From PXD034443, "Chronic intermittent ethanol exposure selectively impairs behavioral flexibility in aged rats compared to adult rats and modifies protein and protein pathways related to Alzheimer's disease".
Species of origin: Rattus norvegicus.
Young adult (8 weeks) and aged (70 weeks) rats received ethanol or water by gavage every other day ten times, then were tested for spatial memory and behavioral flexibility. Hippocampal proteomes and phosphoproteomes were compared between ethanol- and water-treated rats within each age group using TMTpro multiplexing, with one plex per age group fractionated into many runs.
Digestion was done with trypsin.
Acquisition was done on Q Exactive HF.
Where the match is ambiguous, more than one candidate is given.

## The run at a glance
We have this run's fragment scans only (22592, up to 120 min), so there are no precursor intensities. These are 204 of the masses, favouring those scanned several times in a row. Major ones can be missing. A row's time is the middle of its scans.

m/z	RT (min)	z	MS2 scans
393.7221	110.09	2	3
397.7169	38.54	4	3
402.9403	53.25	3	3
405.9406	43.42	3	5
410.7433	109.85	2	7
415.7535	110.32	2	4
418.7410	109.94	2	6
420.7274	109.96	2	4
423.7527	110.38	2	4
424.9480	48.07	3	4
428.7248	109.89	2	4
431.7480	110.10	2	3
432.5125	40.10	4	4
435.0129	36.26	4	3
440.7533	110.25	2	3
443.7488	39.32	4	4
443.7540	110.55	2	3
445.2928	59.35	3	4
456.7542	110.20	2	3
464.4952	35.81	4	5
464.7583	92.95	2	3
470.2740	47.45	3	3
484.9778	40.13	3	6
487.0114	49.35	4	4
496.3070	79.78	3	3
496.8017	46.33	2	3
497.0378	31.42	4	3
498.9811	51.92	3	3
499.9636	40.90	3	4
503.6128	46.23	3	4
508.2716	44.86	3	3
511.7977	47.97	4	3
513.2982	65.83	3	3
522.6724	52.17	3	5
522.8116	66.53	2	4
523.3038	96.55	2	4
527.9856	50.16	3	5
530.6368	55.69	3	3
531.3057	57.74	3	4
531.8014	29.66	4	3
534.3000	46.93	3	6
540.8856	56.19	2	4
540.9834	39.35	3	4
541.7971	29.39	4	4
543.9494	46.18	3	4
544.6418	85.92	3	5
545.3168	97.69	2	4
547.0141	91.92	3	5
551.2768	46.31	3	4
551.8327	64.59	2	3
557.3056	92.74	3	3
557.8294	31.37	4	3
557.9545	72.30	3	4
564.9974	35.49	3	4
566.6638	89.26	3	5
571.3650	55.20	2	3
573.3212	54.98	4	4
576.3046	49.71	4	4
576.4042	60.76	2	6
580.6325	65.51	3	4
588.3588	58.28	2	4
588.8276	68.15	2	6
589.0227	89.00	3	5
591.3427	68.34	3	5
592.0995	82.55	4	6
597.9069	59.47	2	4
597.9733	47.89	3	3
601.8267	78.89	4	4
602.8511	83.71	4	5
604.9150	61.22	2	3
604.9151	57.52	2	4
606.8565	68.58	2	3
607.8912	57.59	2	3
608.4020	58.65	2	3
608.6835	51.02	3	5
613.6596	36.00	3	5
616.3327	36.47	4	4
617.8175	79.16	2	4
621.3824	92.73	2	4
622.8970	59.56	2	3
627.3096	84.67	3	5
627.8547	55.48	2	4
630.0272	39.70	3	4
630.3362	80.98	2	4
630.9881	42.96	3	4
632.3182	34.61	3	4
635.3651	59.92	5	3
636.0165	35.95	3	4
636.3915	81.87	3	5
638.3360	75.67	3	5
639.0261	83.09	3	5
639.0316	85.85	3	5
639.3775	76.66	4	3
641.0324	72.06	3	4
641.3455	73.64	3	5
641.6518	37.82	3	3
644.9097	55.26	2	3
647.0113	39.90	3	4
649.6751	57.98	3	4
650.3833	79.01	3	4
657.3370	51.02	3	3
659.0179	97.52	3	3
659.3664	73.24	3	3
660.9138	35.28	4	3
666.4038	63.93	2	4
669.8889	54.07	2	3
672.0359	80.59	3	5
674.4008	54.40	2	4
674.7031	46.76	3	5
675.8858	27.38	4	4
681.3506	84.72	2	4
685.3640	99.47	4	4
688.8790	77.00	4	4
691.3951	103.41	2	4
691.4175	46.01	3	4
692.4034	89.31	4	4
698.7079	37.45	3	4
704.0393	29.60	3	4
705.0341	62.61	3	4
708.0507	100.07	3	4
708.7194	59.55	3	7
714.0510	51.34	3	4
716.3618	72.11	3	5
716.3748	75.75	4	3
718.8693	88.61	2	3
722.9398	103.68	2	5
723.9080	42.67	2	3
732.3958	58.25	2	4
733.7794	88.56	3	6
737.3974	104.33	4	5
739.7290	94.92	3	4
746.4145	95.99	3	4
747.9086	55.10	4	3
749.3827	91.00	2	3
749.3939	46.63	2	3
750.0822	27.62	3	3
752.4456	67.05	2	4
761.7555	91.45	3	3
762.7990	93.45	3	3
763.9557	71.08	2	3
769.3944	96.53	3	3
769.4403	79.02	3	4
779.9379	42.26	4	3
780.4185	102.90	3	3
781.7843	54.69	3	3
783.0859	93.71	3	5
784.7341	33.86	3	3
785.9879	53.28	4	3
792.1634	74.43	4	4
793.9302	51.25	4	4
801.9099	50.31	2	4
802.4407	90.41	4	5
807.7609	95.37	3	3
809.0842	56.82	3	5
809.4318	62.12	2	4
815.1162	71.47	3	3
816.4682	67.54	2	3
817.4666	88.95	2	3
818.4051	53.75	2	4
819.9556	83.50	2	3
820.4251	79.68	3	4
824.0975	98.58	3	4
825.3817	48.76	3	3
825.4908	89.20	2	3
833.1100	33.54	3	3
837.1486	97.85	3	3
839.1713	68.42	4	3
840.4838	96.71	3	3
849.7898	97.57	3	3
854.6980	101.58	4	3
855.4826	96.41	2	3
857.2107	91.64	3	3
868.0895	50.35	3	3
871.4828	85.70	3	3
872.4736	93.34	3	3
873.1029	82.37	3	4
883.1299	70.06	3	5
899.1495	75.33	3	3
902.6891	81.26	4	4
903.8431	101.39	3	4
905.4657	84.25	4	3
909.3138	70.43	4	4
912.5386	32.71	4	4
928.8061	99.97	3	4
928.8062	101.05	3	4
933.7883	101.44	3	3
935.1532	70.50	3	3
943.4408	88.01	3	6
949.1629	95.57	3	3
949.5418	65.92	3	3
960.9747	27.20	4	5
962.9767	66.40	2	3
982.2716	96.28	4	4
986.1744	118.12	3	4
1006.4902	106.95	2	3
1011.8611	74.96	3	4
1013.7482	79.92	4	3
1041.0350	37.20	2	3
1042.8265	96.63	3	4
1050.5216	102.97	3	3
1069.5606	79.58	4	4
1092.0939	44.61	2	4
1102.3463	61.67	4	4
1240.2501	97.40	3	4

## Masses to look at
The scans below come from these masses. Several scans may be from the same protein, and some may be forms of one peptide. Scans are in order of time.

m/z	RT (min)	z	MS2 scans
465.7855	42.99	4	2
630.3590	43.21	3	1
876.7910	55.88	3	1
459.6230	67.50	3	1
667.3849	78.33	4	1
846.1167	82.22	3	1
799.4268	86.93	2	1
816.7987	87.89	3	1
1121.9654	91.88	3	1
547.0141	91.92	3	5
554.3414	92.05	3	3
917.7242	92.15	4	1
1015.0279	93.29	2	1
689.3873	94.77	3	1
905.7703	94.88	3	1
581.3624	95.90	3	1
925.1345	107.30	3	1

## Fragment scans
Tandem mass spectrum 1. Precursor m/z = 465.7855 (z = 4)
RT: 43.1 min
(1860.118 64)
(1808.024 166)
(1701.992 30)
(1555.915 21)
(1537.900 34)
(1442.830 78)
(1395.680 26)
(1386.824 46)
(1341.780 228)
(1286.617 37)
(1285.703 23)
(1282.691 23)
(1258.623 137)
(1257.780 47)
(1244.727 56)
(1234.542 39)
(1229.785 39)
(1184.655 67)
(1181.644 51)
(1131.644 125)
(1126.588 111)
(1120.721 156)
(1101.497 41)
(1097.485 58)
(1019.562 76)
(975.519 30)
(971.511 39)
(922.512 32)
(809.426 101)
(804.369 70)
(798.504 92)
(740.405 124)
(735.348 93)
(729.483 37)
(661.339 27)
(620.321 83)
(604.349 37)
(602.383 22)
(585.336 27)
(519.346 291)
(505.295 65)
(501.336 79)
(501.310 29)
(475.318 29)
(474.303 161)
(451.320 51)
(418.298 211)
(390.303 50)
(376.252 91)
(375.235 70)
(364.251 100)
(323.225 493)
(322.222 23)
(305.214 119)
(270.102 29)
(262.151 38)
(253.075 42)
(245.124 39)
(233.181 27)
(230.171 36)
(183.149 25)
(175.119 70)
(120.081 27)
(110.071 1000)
Possible sequences: not identified

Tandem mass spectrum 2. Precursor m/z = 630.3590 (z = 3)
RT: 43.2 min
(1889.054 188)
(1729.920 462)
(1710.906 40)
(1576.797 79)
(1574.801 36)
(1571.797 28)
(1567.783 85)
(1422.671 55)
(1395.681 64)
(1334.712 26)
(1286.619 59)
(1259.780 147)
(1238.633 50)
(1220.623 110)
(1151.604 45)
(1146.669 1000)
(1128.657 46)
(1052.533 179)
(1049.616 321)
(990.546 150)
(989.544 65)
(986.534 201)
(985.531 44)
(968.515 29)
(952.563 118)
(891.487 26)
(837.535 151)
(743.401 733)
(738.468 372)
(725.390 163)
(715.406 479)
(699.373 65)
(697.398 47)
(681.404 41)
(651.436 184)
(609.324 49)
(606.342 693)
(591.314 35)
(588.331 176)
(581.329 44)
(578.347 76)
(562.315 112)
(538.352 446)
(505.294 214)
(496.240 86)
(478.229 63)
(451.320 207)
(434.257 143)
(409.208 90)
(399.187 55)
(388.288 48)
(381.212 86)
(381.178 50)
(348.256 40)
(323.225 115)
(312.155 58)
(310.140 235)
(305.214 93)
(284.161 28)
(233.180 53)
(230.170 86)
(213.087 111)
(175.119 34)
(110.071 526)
Possible sequences: {"[TMTpro]-EATHPPDVSISK[TMTpro]": "firm, 99%"}
Source protein: Transforming, acidic coiled-coil containing protein 2 (Tacc2, A0A0G2K598)
What each peak is: y1 451.32; y2 538.35; y3 651.44; y4 738.47; y5 837.54; y6 952.56; y7 1049.62; y8 1146.67; b1 434.26; b2 505.29; b3 606.34; b4 743.40; b7 1052.53; b8 1151.60; b9 1238.63; y8-18 1128.66; b3-18 588.33; b4-18 725.39; b9-18 1220.62; a3 578.35; a4 715.41; prec 1889.05; internal-PD 213.09; internal-PPD 310.14; internal-PDV 312.16; internal-PDVS 399.19; internal-PPDV 409.21; internal-PPDVS 496.24; internal-PPDVSI 609.32; imm H 110.07; cleaved tag 305.21

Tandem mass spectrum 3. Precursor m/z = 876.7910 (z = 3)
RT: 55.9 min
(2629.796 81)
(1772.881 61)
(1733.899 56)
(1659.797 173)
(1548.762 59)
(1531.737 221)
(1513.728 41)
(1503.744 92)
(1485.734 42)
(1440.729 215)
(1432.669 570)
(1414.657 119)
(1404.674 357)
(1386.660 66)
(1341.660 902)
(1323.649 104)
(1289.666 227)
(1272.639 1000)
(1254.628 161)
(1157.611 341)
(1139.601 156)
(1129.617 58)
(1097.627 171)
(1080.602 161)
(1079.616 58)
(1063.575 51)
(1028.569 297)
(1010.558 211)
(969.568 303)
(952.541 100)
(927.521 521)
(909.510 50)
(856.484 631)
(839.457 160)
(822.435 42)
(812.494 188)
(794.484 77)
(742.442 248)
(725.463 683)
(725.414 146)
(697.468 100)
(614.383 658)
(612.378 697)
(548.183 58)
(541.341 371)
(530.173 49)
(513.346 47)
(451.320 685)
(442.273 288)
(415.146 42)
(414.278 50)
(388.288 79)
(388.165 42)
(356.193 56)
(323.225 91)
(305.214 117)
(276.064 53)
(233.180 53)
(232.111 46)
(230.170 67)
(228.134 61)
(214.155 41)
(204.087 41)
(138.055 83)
Possible sequences: {"[TMTpro]-HVAISDTEDC[Carbamidomethyl]VQLNQYK[TMTpro]": "firm, 99%"}
Source protein: Calcium/calmodulin-dependent protein kinase kinase 1 (Camkk1, P97756)
What each peak is: y1 451.32; y2 614.38; y3 742.44; y4 856.48; y5 969.57; y6 1097.63; b1 442.27; b2 541.34; b3 612.38; b4 725.46; b5 812.49; b6 927.52; b7 1028.57; b8 1157.61; b9 1272.64; b10 1432.67; b11 1531.74; b12 1659.80; b13 1772.88; y3-17 725.41; y4-17 839.46; y5-17 952.54; y6-17 1080.60; b5-18 794.48; b6-18 909.51; b7-18 1010.56; b8-18 1139.60; b9-18 1254.63; b10-18 1414.66; b11-18 1513.73; a1 414.28; a2 513.35; a4 697.47; a8 1129.62; a10 1404.67; a11 1503.74; internal-VQ 228.13; internal-DC[Carbamidomethyl] 276.06; internal-QLN 356.19; internal-C[Carbamidomethyl]VQ 388.17; cleaved tag 305.21

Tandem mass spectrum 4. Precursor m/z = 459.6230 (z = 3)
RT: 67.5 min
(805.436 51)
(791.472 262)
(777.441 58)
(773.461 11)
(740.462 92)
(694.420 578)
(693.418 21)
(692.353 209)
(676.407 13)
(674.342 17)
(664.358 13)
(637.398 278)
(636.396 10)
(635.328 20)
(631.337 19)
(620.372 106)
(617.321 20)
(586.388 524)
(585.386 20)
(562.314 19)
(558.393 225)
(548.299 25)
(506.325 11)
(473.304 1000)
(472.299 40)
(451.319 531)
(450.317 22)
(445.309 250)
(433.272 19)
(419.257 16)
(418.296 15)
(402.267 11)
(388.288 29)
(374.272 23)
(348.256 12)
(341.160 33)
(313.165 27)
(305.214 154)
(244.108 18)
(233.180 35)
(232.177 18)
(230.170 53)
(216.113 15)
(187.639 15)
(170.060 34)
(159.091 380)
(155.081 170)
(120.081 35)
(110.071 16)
Possible sequences: {"[TMTpro]-PALPGWK[TMTpro]": "firm, 99%"}
Source protein: Phosphoenolpyruvate carboxykinase [GTP], mitochondrial (Pck2, F1LQJ7)
What each peak is: y1 451.32; y2 637.40; y3 694.42; y4 791.47; b1 402.27; b2 473.30; b3 586.39; b5 740.46; y2-17 620.37; y3-18 676.41; y4-18 773.46; a1 374.27; a2 445.31; a3 558.39; internal-PG 155.08; internal-GW-28 216.11; internal-GW 244.11; internal-PGW 341.16; imm W 159.09; cleaved tag 305.21

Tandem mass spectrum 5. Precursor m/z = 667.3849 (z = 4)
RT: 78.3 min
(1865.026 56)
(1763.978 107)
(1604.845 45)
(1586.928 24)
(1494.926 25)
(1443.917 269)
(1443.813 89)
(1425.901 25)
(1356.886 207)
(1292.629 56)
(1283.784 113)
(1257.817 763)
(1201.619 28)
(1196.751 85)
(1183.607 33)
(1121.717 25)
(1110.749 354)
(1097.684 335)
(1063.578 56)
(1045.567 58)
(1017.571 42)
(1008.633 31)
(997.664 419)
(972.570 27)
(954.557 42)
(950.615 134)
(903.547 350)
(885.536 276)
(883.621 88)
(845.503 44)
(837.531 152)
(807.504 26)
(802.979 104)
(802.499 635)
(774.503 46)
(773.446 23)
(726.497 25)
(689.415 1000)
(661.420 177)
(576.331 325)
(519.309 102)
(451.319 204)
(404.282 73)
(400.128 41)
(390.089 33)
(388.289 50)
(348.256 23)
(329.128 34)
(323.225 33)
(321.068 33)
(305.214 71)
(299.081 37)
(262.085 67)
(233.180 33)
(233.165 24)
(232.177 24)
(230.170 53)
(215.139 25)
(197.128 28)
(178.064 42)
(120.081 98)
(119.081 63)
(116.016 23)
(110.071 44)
Possible sequences: {"[TMTpro]-VDGLLTC[Carbamidomethyl]C[Carbamidomethyl]SVFINK[TMTpro]K[TMTpro]": "firm, 99%"}
Source protein: N(G),N(G)-dimethylarginine dimethylaminohydrolase 1 (Ddah1, O08557)
What each peak is: y1 451.32; y2 883.62; y3 997.66; y4 1110.75; y5 1257.82; y6 1356.89; y7 1443.92; y9 1763.98; y10 1865.03; b1 404.28; b2 519.31; b3 576.33; b4 689.42; b5 802.50; b6 903.55; b7 1063.58; y7-18 1425.90; y8-17 1586.93; b6-18 885.54; b7-18 1045.57; b9-18 1292.63; a4 661.42; a5 774.50; internal-LT-18 197.13; internal-LT 215.14; internal-TC[Carbamidomethyl] 262.09; internal-C[Carbamidomethyl]C[Carbamidomethyl] 321.07; internal-FINK[TMTpro] 807.50; imm F 120.08; cleaved tag 305.21

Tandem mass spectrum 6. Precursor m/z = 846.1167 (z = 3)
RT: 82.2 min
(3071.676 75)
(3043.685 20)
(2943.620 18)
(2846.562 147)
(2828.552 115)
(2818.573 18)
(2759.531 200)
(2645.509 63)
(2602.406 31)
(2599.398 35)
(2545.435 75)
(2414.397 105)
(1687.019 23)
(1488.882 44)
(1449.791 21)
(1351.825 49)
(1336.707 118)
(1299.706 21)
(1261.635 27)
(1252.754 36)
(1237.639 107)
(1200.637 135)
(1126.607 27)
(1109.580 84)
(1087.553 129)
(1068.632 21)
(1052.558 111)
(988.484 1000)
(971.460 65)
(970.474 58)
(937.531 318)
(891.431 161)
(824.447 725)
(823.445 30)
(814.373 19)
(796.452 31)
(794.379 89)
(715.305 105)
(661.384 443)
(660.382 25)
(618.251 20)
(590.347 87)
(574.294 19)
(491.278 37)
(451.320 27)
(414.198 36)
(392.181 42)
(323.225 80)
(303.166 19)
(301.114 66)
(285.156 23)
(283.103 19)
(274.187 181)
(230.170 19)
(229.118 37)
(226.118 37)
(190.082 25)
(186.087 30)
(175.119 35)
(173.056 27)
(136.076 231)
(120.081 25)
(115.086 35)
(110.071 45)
Possible sequences: {"[TMTpro]-GEVAYIDGQVLVPPGYGQDVR": "firm, 99%"}
Source protein: Multifunctional protein CAD (Cad, A0A8I5ZMM2)
What each peak is: y1 175.12; y2 274.19; y5 574.29; y7 794.38; y8 891.43; y9 988.48; y10 1087.55; y11 1200.64; y12 1299.71; b2 491.28; b3 590.35; b4 661.38; b5 824.45; b6 937.53; b7 1052.56; b8 1109.58; b9 1237.64; b10 1336.71; b11 1449.79; y9-18 970.47; y9-17 971.46; a5 796.45; internal-DG 173.06; internal-GQ 186.09; internal-EV 229.12; internal-GQV 285.16; internal-DGQ 301.11; internal-YID 392.18; internal-IDGQ 414.20; internal-PGYGQD 618.25; imm Y 136.08

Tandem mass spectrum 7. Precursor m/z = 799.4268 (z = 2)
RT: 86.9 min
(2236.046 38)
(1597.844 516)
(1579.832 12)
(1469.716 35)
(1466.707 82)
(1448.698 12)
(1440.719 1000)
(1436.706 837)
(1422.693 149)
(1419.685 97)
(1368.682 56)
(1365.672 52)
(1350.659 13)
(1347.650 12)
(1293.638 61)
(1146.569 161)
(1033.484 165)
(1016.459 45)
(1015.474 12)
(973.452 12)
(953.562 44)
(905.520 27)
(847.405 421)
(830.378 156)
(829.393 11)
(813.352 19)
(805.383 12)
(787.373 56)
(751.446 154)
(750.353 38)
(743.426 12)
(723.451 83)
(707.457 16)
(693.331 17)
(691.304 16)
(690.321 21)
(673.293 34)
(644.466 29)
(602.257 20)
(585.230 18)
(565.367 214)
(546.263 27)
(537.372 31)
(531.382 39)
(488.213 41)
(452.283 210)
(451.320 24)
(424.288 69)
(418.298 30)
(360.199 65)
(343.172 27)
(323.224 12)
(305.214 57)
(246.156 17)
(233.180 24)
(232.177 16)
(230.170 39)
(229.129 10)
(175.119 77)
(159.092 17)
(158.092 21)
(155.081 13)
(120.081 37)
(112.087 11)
Possible sequences: {"[TMTpro]-FLWPGFGENAR": "firm, 99%"}
Source protein: Phosphoenolpyruvate carboxykinase [GTP], mitochondrial (Pck2, F1LQJ7)
What each peak is: y1 175.12; y2 246.16; y3 360.20; y5 546.26; y6 693.33; y7 750.35; y8 847.41; y9 1033.48; y10 1146.57; b1 452.28; b2 565.37; b3 751.45; b5 905.52; y1-17 158.09; y2-17 229.13; y3-17 343.17; y8-18 829.39; y8-17 830.38; y9-18 1015.47; y9-17 1016.46; a1 424.29; a2 537.37; a3 723.45; prec 1597.84; internal-PGFGE 488.21; internal-PGFGEN 602.26; imm R-17 112.09; imm F 120.08; imm W 159.09; cleaved tag 305.21

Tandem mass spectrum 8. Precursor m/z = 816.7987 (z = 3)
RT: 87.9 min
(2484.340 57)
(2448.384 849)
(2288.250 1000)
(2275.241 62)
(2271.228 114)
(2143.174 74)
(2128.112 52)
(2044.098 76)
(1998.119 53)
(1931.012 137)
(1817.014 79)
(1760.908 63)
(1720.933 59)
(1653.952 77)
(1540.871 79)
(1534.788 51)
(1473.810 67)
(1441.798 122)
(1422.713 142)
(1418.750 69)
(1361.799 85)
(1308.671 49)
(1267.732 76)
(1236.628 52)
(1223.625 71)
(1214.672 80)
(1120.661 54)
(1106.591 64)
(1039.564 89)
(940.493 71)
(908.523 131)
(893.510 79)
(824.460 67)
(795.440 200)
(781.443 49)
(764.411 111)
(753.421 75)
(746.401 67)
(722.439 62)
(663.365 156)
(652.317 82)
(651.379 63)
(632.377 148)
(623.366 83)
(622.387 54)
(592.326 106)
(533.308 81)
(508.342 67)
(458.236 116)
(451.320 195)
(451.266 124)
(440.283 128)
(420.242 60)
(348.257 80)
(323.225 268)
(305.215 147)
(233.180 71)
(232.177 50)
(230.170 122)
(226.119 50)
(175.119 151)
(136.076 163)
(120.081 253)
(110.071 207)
Possible sequences: {"[TMTpro]-PMVYLVNLSEK[TMTpro]DYIR": "firm, 99%"}
Source protein: Obg-like ATPase 1 (Ola1, A0JPJ7)
What each peak is: y1 175.12; y3 451.27; y7 1214.67; y9 1441.80; y10 1540.87; y11 1653.95; y12 1817.01; b2 533.31; b3 632.38; b4 795.44; b5 908.52; b12 1998.12; b13-18 2143.17; prec 2448.38; imm Y 136.08; cleaved tag 305.22

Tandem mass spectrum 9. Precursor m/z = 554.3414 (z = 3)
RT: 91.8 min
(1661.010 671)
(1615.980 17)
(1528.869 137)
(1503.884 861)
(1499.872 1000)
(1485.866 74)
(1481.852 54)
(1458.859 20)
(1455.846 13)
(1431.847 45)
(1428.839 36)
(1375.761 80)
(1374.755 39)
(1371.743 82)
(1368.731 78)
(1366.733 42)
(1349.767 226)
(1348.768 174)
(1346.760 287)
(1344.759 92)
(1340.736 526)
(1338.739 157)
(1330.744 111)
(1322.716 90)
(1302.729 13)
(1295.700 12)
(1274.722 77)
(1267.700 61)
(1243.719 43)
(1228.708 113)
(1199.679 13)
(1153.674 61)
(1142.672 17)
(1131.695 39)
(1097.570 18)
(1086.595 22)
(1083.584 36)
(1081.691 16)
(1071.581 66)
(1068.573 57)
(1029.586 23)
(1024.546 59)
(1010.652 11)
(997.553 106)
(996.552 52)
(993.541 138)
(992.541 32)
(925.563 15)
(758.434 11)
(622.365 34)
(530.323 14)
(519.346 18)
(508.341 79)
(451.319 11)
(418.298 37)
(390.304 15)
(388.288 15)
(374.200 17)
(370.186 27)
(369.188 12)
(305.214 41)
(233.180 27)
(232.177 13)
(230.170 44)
Possible sequences: {"[TMTpro]-LTLSALLDGK[TMTpro] + a sodium ion in place of a proton (+21.982 Da) (site open)": "tentative, 40%", "other": "tentative, 60%"}
Source protein: Non-selective voltage-gated ion channel VDAC1 (Vdac1, Q9Z2L0), if the peptide is right
What each peak is: y1 451.32; y2 508.34; y4 758.43; y7 1029.59; y8 1142.67; y9 1243.72; y9^2+ 622.37; b1 418.30; b2 519.35; b8 1153.67; a1 390.30; prec 1661.01; cleaved tag 305.21

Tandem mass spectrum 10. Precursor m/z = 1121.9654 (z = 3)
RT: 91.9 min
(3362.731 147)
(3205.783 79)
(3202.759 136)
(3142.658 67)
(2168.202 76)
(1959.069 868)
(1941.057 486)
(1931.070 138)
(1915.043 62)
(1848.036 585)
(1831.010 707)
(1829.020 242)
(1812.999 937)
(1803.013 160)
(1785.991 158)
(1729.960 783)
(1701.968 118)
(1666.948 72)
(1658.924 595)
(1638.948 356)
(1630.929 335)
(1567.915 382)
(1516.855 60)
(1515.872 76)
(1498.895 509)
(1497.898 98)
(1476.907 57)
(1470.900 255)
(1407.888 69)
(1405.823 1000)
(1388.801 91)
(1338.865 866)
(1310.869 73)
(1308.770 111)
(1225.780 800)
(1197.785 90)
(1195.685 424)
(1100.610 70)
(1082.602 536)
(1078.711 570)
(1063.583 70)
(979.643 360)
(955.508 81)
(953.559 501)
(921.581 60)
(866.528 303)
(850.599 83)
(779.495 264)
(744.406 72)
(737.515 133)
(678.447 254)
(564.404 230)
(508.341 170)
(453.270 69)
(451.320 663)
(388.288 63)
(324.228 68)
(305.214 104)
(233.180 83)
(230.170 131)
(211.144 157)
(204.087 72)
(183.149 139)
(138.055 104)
Possible sequences: {"[TMTpro]-K[TMTpro]LEVFLC[Carbamidomethyl]C[Carbamidomethyl]ATQPIIESSTNIK[TMTpro]": "firm, 99%"}
Source protein: Protein XRP2 (Rp2, A6JZU2)
What each peak is: y1 451.32; y2 564.40; y3 678.45; y4 779.50; y5 866.53; y6 953.56; y7 1082.60; y8 1195.69; y9 1308.77; y10 1405.82; b1 737.52; b2 850.60; b3 979.64; b4 1078.71; b5 1225.78; b6 1338.87; b7 1498.90; b8 1658.92; b9 1729.96; b10 1831.01; b11 1959.07; y10-17 1388.80; y11-18 1515.87; y11-17 1516.86; b10-18 1813.00; b11-18 1941.06; a5 1197.79; a6 1310.87; a7 1470.90; a8 1630.93; a9 1701.97; a10 1803.01; a11 1931.07; internal-PI-28 183.15; internal-PI 211.14; internal-PII 324.23; internal-PIIE 453.27; cleaved tag 305.21

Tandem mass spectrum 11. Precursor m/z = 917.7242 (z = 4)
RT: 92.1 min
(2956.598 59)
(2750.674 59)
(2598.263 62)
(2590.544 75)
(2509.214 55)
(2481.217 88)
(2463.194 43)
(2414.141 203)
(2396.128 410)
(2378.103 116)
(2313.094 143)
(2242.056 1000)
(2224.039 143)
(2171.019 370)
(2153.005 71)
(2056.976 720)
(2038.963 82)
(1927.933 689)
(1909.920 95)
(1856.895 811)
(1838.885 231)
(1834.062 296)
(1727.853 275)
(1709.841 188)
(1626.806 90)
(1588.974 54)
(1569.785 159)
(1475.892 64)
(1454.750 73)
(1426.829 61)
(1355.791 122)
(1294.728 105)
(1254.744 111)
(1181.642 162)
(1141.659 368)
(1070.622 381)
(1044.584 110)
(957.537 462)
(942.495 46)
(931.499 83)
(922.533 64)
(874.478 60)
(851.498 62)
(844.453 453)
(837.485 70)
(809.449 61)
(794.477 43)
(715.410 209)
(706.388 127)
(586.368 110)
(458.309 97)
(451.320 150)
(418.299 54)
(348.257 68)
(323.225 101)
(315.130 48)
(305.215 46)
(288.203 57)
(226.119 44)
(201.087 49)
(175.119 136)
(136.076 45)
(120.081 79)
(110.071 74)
Possible sequences: {"[TMTpro]-LC[Carbamidomethyl]QPAGIHIC[Carbamidomethyl]DGTEAENAATLALLEEQGLIR": "firm, 99%"}
Source protein: Phosphoenolpyruvate carboxykinase [GTP], mitochondrial (Pck2, F1LQJ7)
What each peak is: y1 175.12; y2 288.20; y4 458.31; y5 586.37; y6 715.41; y7 844.45; y8 957.54; y9 1070.62; y10 1141.66; y11 1254.74; y12 1355.79; y13 1426.83; b1 418.30; b3 706.39; b5 874.48; b6 931.50; b7 1044.58; b8 1181.64; b9 1294.73; b10 1454.75; b11 1569.79; b12 1626.81; b13 1727.85; b14 1856.90; b15 1927.93; b16 2056.98; b17 2171.02; b18 2242.06; b19 2313.09; b20 2414.14; b22 2598.26; b13-18 1709.84; b14-18 1838.89; b15-18 1909.92; b16-18 2038.96; b17-18 2153.01; b18-18 2224.04; b20-18 2396.13; b21-18 2509.21; internal-EA 201.09; internal-QP 226.12; internal-AEN 315.13; imm H 110.07; cleaved tag 305.22

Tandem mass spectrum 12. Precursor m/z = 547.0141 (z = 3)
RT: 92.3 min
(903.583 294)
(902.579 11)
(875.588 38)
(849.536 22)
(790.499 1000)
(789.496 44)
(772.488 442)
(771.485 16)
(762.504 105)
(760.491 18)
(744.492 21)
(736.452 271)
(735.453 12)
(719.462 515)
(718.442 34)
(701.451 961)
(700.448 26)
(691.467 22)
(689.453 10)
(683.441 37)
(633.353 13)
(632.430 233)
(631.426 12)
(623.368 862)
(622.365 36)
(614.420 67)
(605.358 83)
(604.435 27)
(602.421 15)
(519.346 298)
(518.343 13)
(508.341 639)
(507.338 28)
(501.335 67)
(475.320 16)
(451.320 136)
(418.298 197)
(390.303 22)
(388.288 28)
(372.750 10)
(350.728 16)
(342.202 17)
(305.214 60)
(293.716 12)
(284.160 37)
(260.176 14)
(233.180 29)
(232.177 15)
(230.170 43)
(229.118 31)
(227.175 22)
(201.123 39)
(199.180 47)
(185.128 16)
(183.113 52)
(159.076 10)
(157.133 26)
Possible sequences: {"[TMTpro]-LTLSALLDGK[TMTpro]": "firm, 99%"}
Source protein: Non-selective voltage-gated ion channel VDAC1 (Vdac1, Q9Z2L0)
What each peak is: y1 451.32; y2 508.34; y3 623.37; y4 736.45; y5 849.54; b1 418.30; b2 519.35; b3 632.43; b4 719.46; b5 790.50; b6 903.58; y3-18 605.36; y4-18 718.44; b2-18 501.34; b3-18 614.42; b4-18 701.45; b5-18 772.49; a1 390.30; a3 604.44; a4 691.47; a5 762.50; a6 875.59; internal-AL-28 157.13; internal-SA 159.08; internal-LS-18 183.11; internal-AL 185.13; internal-LL-28 199.18; internal-LS 201.12; internal-LL 227.18; internal-LD 229.12; internal-LLD 342.20; cleaved tag 305.21

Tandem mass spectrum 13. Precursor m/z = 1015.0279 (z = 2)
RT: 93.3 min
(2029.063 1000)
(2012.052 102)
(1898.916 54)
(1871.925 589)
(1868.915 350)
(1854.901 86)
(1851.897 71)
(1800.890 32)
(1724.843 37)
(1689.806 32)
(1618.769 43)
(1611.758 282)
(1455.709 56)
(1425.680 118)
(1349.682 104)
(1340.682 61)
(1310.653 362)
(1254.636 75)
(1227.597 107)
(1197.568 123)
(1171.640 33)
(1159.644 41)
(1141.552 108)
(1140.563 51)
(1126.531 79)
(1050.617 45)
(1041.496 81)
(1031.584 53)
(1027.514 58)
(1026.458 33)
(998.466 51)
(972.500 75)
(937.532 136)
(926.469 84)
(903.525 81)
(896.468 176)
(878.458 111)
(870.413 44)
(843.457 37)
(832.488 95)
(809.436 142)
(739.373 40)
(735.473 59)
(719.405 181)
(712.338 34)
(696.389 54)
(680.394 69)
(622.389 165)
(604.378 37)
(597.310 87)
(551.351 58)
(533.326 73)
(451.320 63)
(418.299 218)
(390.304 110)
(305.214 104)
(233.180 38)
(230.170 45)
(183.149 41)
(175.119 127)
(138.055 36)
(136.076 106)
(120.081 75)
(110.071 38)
Possible sequences: {"[TMTpro]-IWDLAQQMSLNSYR": "firm, 99%"}
Source protein: Methylosome protein WDR77 (Wdr77, Q4QR85)
What each peak is: y1 175.12; y6 739.37; y7 870.41; y8 998.47; y9 1126.53; y10 1197.57; y11 1310.65; y12 1425.68; y13 1611.76; b1 418.30; b2 604.38; b3 719.41; b4 832.49; b5 903.53; b6 1031.58; b7 1159.64; a1 390.30; imm Y 136.08; cleaved tag 305.21
Another precursor seems to contribute: [TMTpro]-EVFESMNLTAYDLSVDTLDVHADR/3 at m/z 1015.50, with b2 533.33; y5 597.31; b3 680.39; y6 712.34; b4 809.44; b5 896.47; y8 926.47; b6 1027.51; y9 1041.50; y10 1140.56; b7 1141.55; y11 1227.60; b8 1254.64; y12 1340.68; y13 1455.71; y14 1618.77; y15 1689.81

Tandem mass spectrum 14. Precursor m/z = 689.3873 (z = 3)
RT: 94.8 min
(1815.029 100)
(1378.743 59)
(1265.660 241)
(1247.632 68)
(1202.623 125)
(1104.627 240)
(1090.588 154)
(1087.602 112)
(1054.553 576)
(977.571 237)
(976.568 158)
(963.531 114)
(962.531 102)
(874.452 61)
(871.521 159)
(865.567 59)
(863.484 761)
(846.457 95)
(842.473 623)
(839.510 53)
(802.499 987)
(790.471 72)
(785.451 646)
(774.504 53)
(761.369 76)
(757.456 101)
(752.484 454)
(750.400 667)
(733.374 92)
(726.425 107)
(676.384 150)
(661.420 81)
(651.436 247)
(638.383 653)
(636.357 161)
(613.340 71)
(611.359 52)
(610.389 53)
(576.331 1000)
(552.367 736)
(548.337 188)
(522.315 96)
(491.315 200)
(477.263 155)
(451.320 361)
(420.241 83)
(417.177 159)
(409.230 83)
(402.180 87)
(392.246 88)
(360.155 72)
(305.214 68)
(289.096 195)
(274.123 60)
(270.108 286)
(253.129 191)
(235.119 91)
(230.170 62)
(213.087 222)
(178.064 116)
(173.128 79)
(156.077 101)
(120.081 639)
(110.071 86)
Possible sequences: {"[TMTpro]-DGVLLC[Carbamidomethyl]QLLNNLRPH": "firm, 99%"}
Source protein: Vav guanine nucleotide exchange factor 3 (Vav3, F1LWB1)
What each peak is: y1 156.08; y2 253.13; y3 409.23; y4 522.32; y5 636.36; y6 750.40; y7 863.48; y8 976.57; y9 1104.63; b1 420.24; b2 477.26; b3 576.33; b5 802.50; b6 962.53; b7 1090.59; y2-18 235.12; y6-17 733.37; y7-17 846.46; y9-17 1087.60; y10-17 1247.63; a1 392.25; a3 548.34; a5 774.50; internal-LC[Carbamidomethyl]Q 402.18; imm H 110.07; cleaved tag 305.21; b6 iso1 963.53

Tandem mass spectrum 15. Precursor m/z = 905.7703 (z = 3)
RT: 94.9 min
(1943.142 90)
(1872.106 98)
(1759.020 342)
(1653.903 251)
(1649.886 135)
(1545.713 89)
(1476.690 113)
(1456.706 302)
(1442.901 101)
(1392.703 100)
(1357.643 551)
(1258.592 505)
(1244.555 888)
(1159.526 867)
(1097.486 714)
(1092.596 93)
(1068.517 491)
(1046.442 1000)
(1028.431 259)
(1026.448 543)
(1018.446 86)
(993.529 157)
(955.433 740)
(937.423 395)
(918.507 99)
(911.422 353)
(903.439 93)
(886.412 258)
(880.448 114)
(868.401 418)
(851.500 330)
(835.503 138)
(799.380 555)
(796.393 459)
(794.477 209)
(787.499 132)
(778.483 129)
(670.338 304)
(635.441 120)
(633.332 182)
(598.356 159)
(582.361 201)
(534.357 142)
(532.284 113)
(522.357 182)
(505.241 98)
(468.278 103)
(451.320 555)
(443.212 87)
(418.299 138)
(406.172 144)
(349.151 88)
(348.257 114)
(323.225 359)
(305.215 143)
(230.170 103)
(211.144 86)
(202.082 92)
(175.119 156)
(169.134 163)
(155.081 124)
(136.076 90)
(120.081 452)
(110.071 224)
Possible sequences: {"[TMTpro]-YSDESC[Carbamidomethyl]LVVLFADDYTTANAR via the M+1 peak": "firm, 99%"}
Source protein: Protein XRP2 (Rp2, A6JZU2)
What each peak is: y1 175.12; y5 532.28; y6 633.33; y7 796.39; y8 911.42; y9 1026.45; y10 1097.49; y11 1244.56; y13 1456.71; b1 468.28; b3 670.34; b4 799.38; b5 886.41; b6 1046.44; b7 1159.53; b8 1258.59; b5-18 868.40; b6-18 1028.43; a6 1018.45; prec^2+ 1357.64; imm F 120.08; imm Y 136.08; cleaved tag 305.22

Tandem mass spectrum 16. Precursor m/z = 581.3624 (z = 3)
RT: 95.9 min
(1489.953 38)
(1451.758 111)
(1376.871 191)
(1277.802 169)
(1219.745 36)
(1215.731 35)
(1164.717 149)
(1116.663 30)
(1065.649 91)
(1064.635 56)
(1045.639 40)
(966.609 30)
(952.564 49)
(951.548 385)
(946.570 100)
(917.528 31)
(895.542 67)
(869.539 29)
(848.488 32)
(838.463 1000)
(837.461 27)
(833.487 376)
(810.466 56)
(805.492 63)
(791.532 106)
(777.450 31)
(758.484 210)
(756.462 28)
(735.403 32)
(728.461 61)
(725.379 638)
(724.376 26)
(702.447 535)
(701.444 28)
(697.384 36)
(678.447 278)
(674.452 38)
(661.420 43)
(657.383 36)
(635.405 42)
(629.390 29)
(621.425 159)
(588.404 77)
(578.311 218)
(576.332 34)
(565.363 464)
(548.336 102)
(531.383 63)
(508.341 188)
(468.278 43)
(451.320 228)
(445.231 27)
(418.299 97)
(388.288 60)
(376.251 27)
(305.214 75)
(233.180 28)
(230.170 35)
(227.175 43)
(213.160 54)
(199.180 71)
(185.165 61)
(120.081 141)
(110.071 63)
Possible sequences: {"[TMTpro]-ASDFLLLLNK[TMTpro]": "firm, 99%"}
Source protein: Protein XRP2 (Rp2, A6JZU2)
What each peak is: y1 451.32; y2 565.36; y3 678.45; y4 791.53; b1 376.25; b3 578.31; b4 725.38; b5 838.46; b6 951.55; b7 1064.64; y2-17 548.34; y3-17 661.42; a4 697.38; a5 810.47; internal-LL-28 199.18; internal-LL 227.18; imm F 120.08; cleaved tag 305.21
Another precursor seems to contribute: [TMTpro]-LLGNMIVIVLGHHLGK[TMTpro]/4 at m/z 581.36, with y2 508.34; b2 531.38; b3 588.40; y3 621.43; b4 702.45; y4 758.48; b5 833.49; y5 895.54; b6 946.57; y6 952.56; b7 1045.64; y7 1065.65; y8 1164.72; y9 1277.80; y10 1376.87; y11 1489.95

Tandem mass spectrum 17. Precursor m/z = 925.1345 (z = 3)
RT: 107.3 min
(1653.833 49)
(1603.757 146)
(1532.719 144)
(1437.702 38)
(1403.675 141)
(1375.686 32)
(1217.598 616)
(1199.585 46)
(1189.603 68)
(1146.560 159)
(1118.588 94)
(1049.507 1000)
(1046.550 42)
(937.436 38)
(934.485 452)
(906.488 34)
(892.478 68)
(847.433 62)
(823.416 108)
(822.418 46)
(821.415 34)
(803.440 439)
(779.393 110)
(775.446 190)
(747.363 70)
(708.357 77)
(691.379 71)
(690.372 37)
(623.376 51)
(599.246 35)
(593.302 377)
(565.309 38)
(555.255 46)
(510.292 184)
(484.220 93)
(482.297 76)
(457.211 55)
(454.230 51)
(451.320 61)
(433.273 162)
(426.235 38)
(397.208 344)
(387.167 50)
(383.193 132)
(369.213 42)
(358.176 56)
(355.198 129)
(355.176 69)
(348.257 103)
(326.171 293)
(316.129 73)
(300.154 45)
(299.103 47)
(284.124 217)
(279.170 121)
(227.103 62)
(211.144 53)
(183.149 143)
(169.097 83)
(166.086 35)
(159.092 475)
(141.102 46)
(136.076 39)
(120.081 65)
Possible sequences: {"[TMTpro]-QC[Carbamidomethyl]PIMDPAWEAPEGVPIDAIIF": "firm, 99%"}
Source protein: Phosphoenolpyruvate carboxykinase [GTP], mitochondrial (Pck2, F1LQJ7)
What each peak is: y1 166.09; y2 279.17; b1 433.27; b2 593.30; b4 803.44; b5 934.49; b6 1049.51; b7 1146.56; b8 1217.60; b9 1403.68; b10 1532.72; b11 1603.76; b8-18 1199.59; a2 565.31; a4 775.45; a5 906.49; a8 1189.60; a9 1375.69; internal-PA-28 141.10; internal-PA 169.10; internal-PI-28 183.15; internal-PI 211.14; internal-PE 227.10; internal-DPA 284.12; internal-IDA 300.15; internal-WE 316.13; internal-PID 326.17; internal-PAW 355.18; internal-PEGV 383.19; internal-AWE 387.17; internal-PIDA 397.21; internal-PIMD 457.21; internal-PAWE 484.22; internal-PIDAI 510.29; internal-PAWEA 555.26; internal-PIDAII 623.38; imm F 120.08; imm W 159.09

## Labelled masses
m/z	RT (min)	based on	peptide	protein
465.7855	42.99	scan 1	not assigned	-
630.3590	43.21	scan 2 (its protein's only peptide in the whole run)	[TMTpro]-EATHPPDVSISK[TMTpro]	Tacc2 (rests on one peptide)
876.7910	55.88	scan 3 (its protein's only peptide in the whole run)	[TMTpro]-HVAISDTEDC[Carbamidomethyl]VQLNQYK[TMTpro]	Camkk1 (rests on one peptide)
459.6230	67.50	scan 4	[TMTpro]-PALPGWK[TMTpro]	Pck2
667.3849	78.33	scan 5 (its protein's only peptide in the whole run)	[TMTpro]-VDGLLTC[Carbamidomethyl]C[Carbamidomethyl]SVFINK[TMTpro]K[TMTpro]	Ddah1 (rests on one peptide)
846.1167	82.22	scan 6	[TMTpro]-GEVAYIDGQVLVPPGYGQDVR	Cad
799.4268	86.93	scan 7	[TMTpro]-FLWPGFGENAR	Pck2
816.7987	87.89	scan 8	[TMTpro]-PMVYLVNLSEK[TMTpro]DYIR	Ola1
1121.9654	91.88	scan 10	[TMTpro]-K[TMTpro]LEVFLC[Carbamidomethyl]C[Carbamidomethyl]ATQPIIESSTNIK[TMTpro]	Rp2
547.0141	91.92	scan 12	[TMTpro]-LTLSALLDGK[TMTpro]	Vdac1
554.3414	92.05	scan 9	[TMTpro]-LTLSALLDGK[TMTpro] + a sodium ion in place of a proton (+21.982 Da) (site open) (only a guess)	Vdac1, if the peptide is right
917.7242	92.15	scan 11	[TMTpro]-LC[Carbamidomethyl]QPAGIHIC[Carbamidomethyl]DGTEAENAATLALLEEQGLIR	Pck2
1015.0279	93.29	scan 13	[TMTpro]-IWDLAQQMSLNSYR	Wdr77
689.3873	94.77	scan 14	[TMTpro]-DGVLLC[Carbamidomethyl]QLLNNLRPH	Vav3
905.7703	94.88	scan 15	[TMTpro]-YSDESC[Carbamidomethyl]LVVLFADDYTTANAR via the M+1 peak	Rp2
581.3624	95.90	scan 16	[TMTpro]-ASDFLLLLNK[TMTpro]	Rp2
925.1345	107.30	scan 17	[TMTpro]-QC[Carbamidomethyl]PIMDPAWEAPEGVPIDAIIF	Pck2

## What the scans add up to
- Scans 4, 7, 11 and 17: 4 peptides of Phosphoenolpyruvate carboxykinase [GTP], mitochondrial (Pck2, F1LQJ7). These scans cover residues 81-111, 343-349, 457-478 and 570-580 of its 667 residues.
- Scans 10, 15 and 16: 3 peptides of Protein XRP2 (Rp2, A6JZU2). These scans cover residues 124-144, 231-251 and 285-294 of its 350 residues.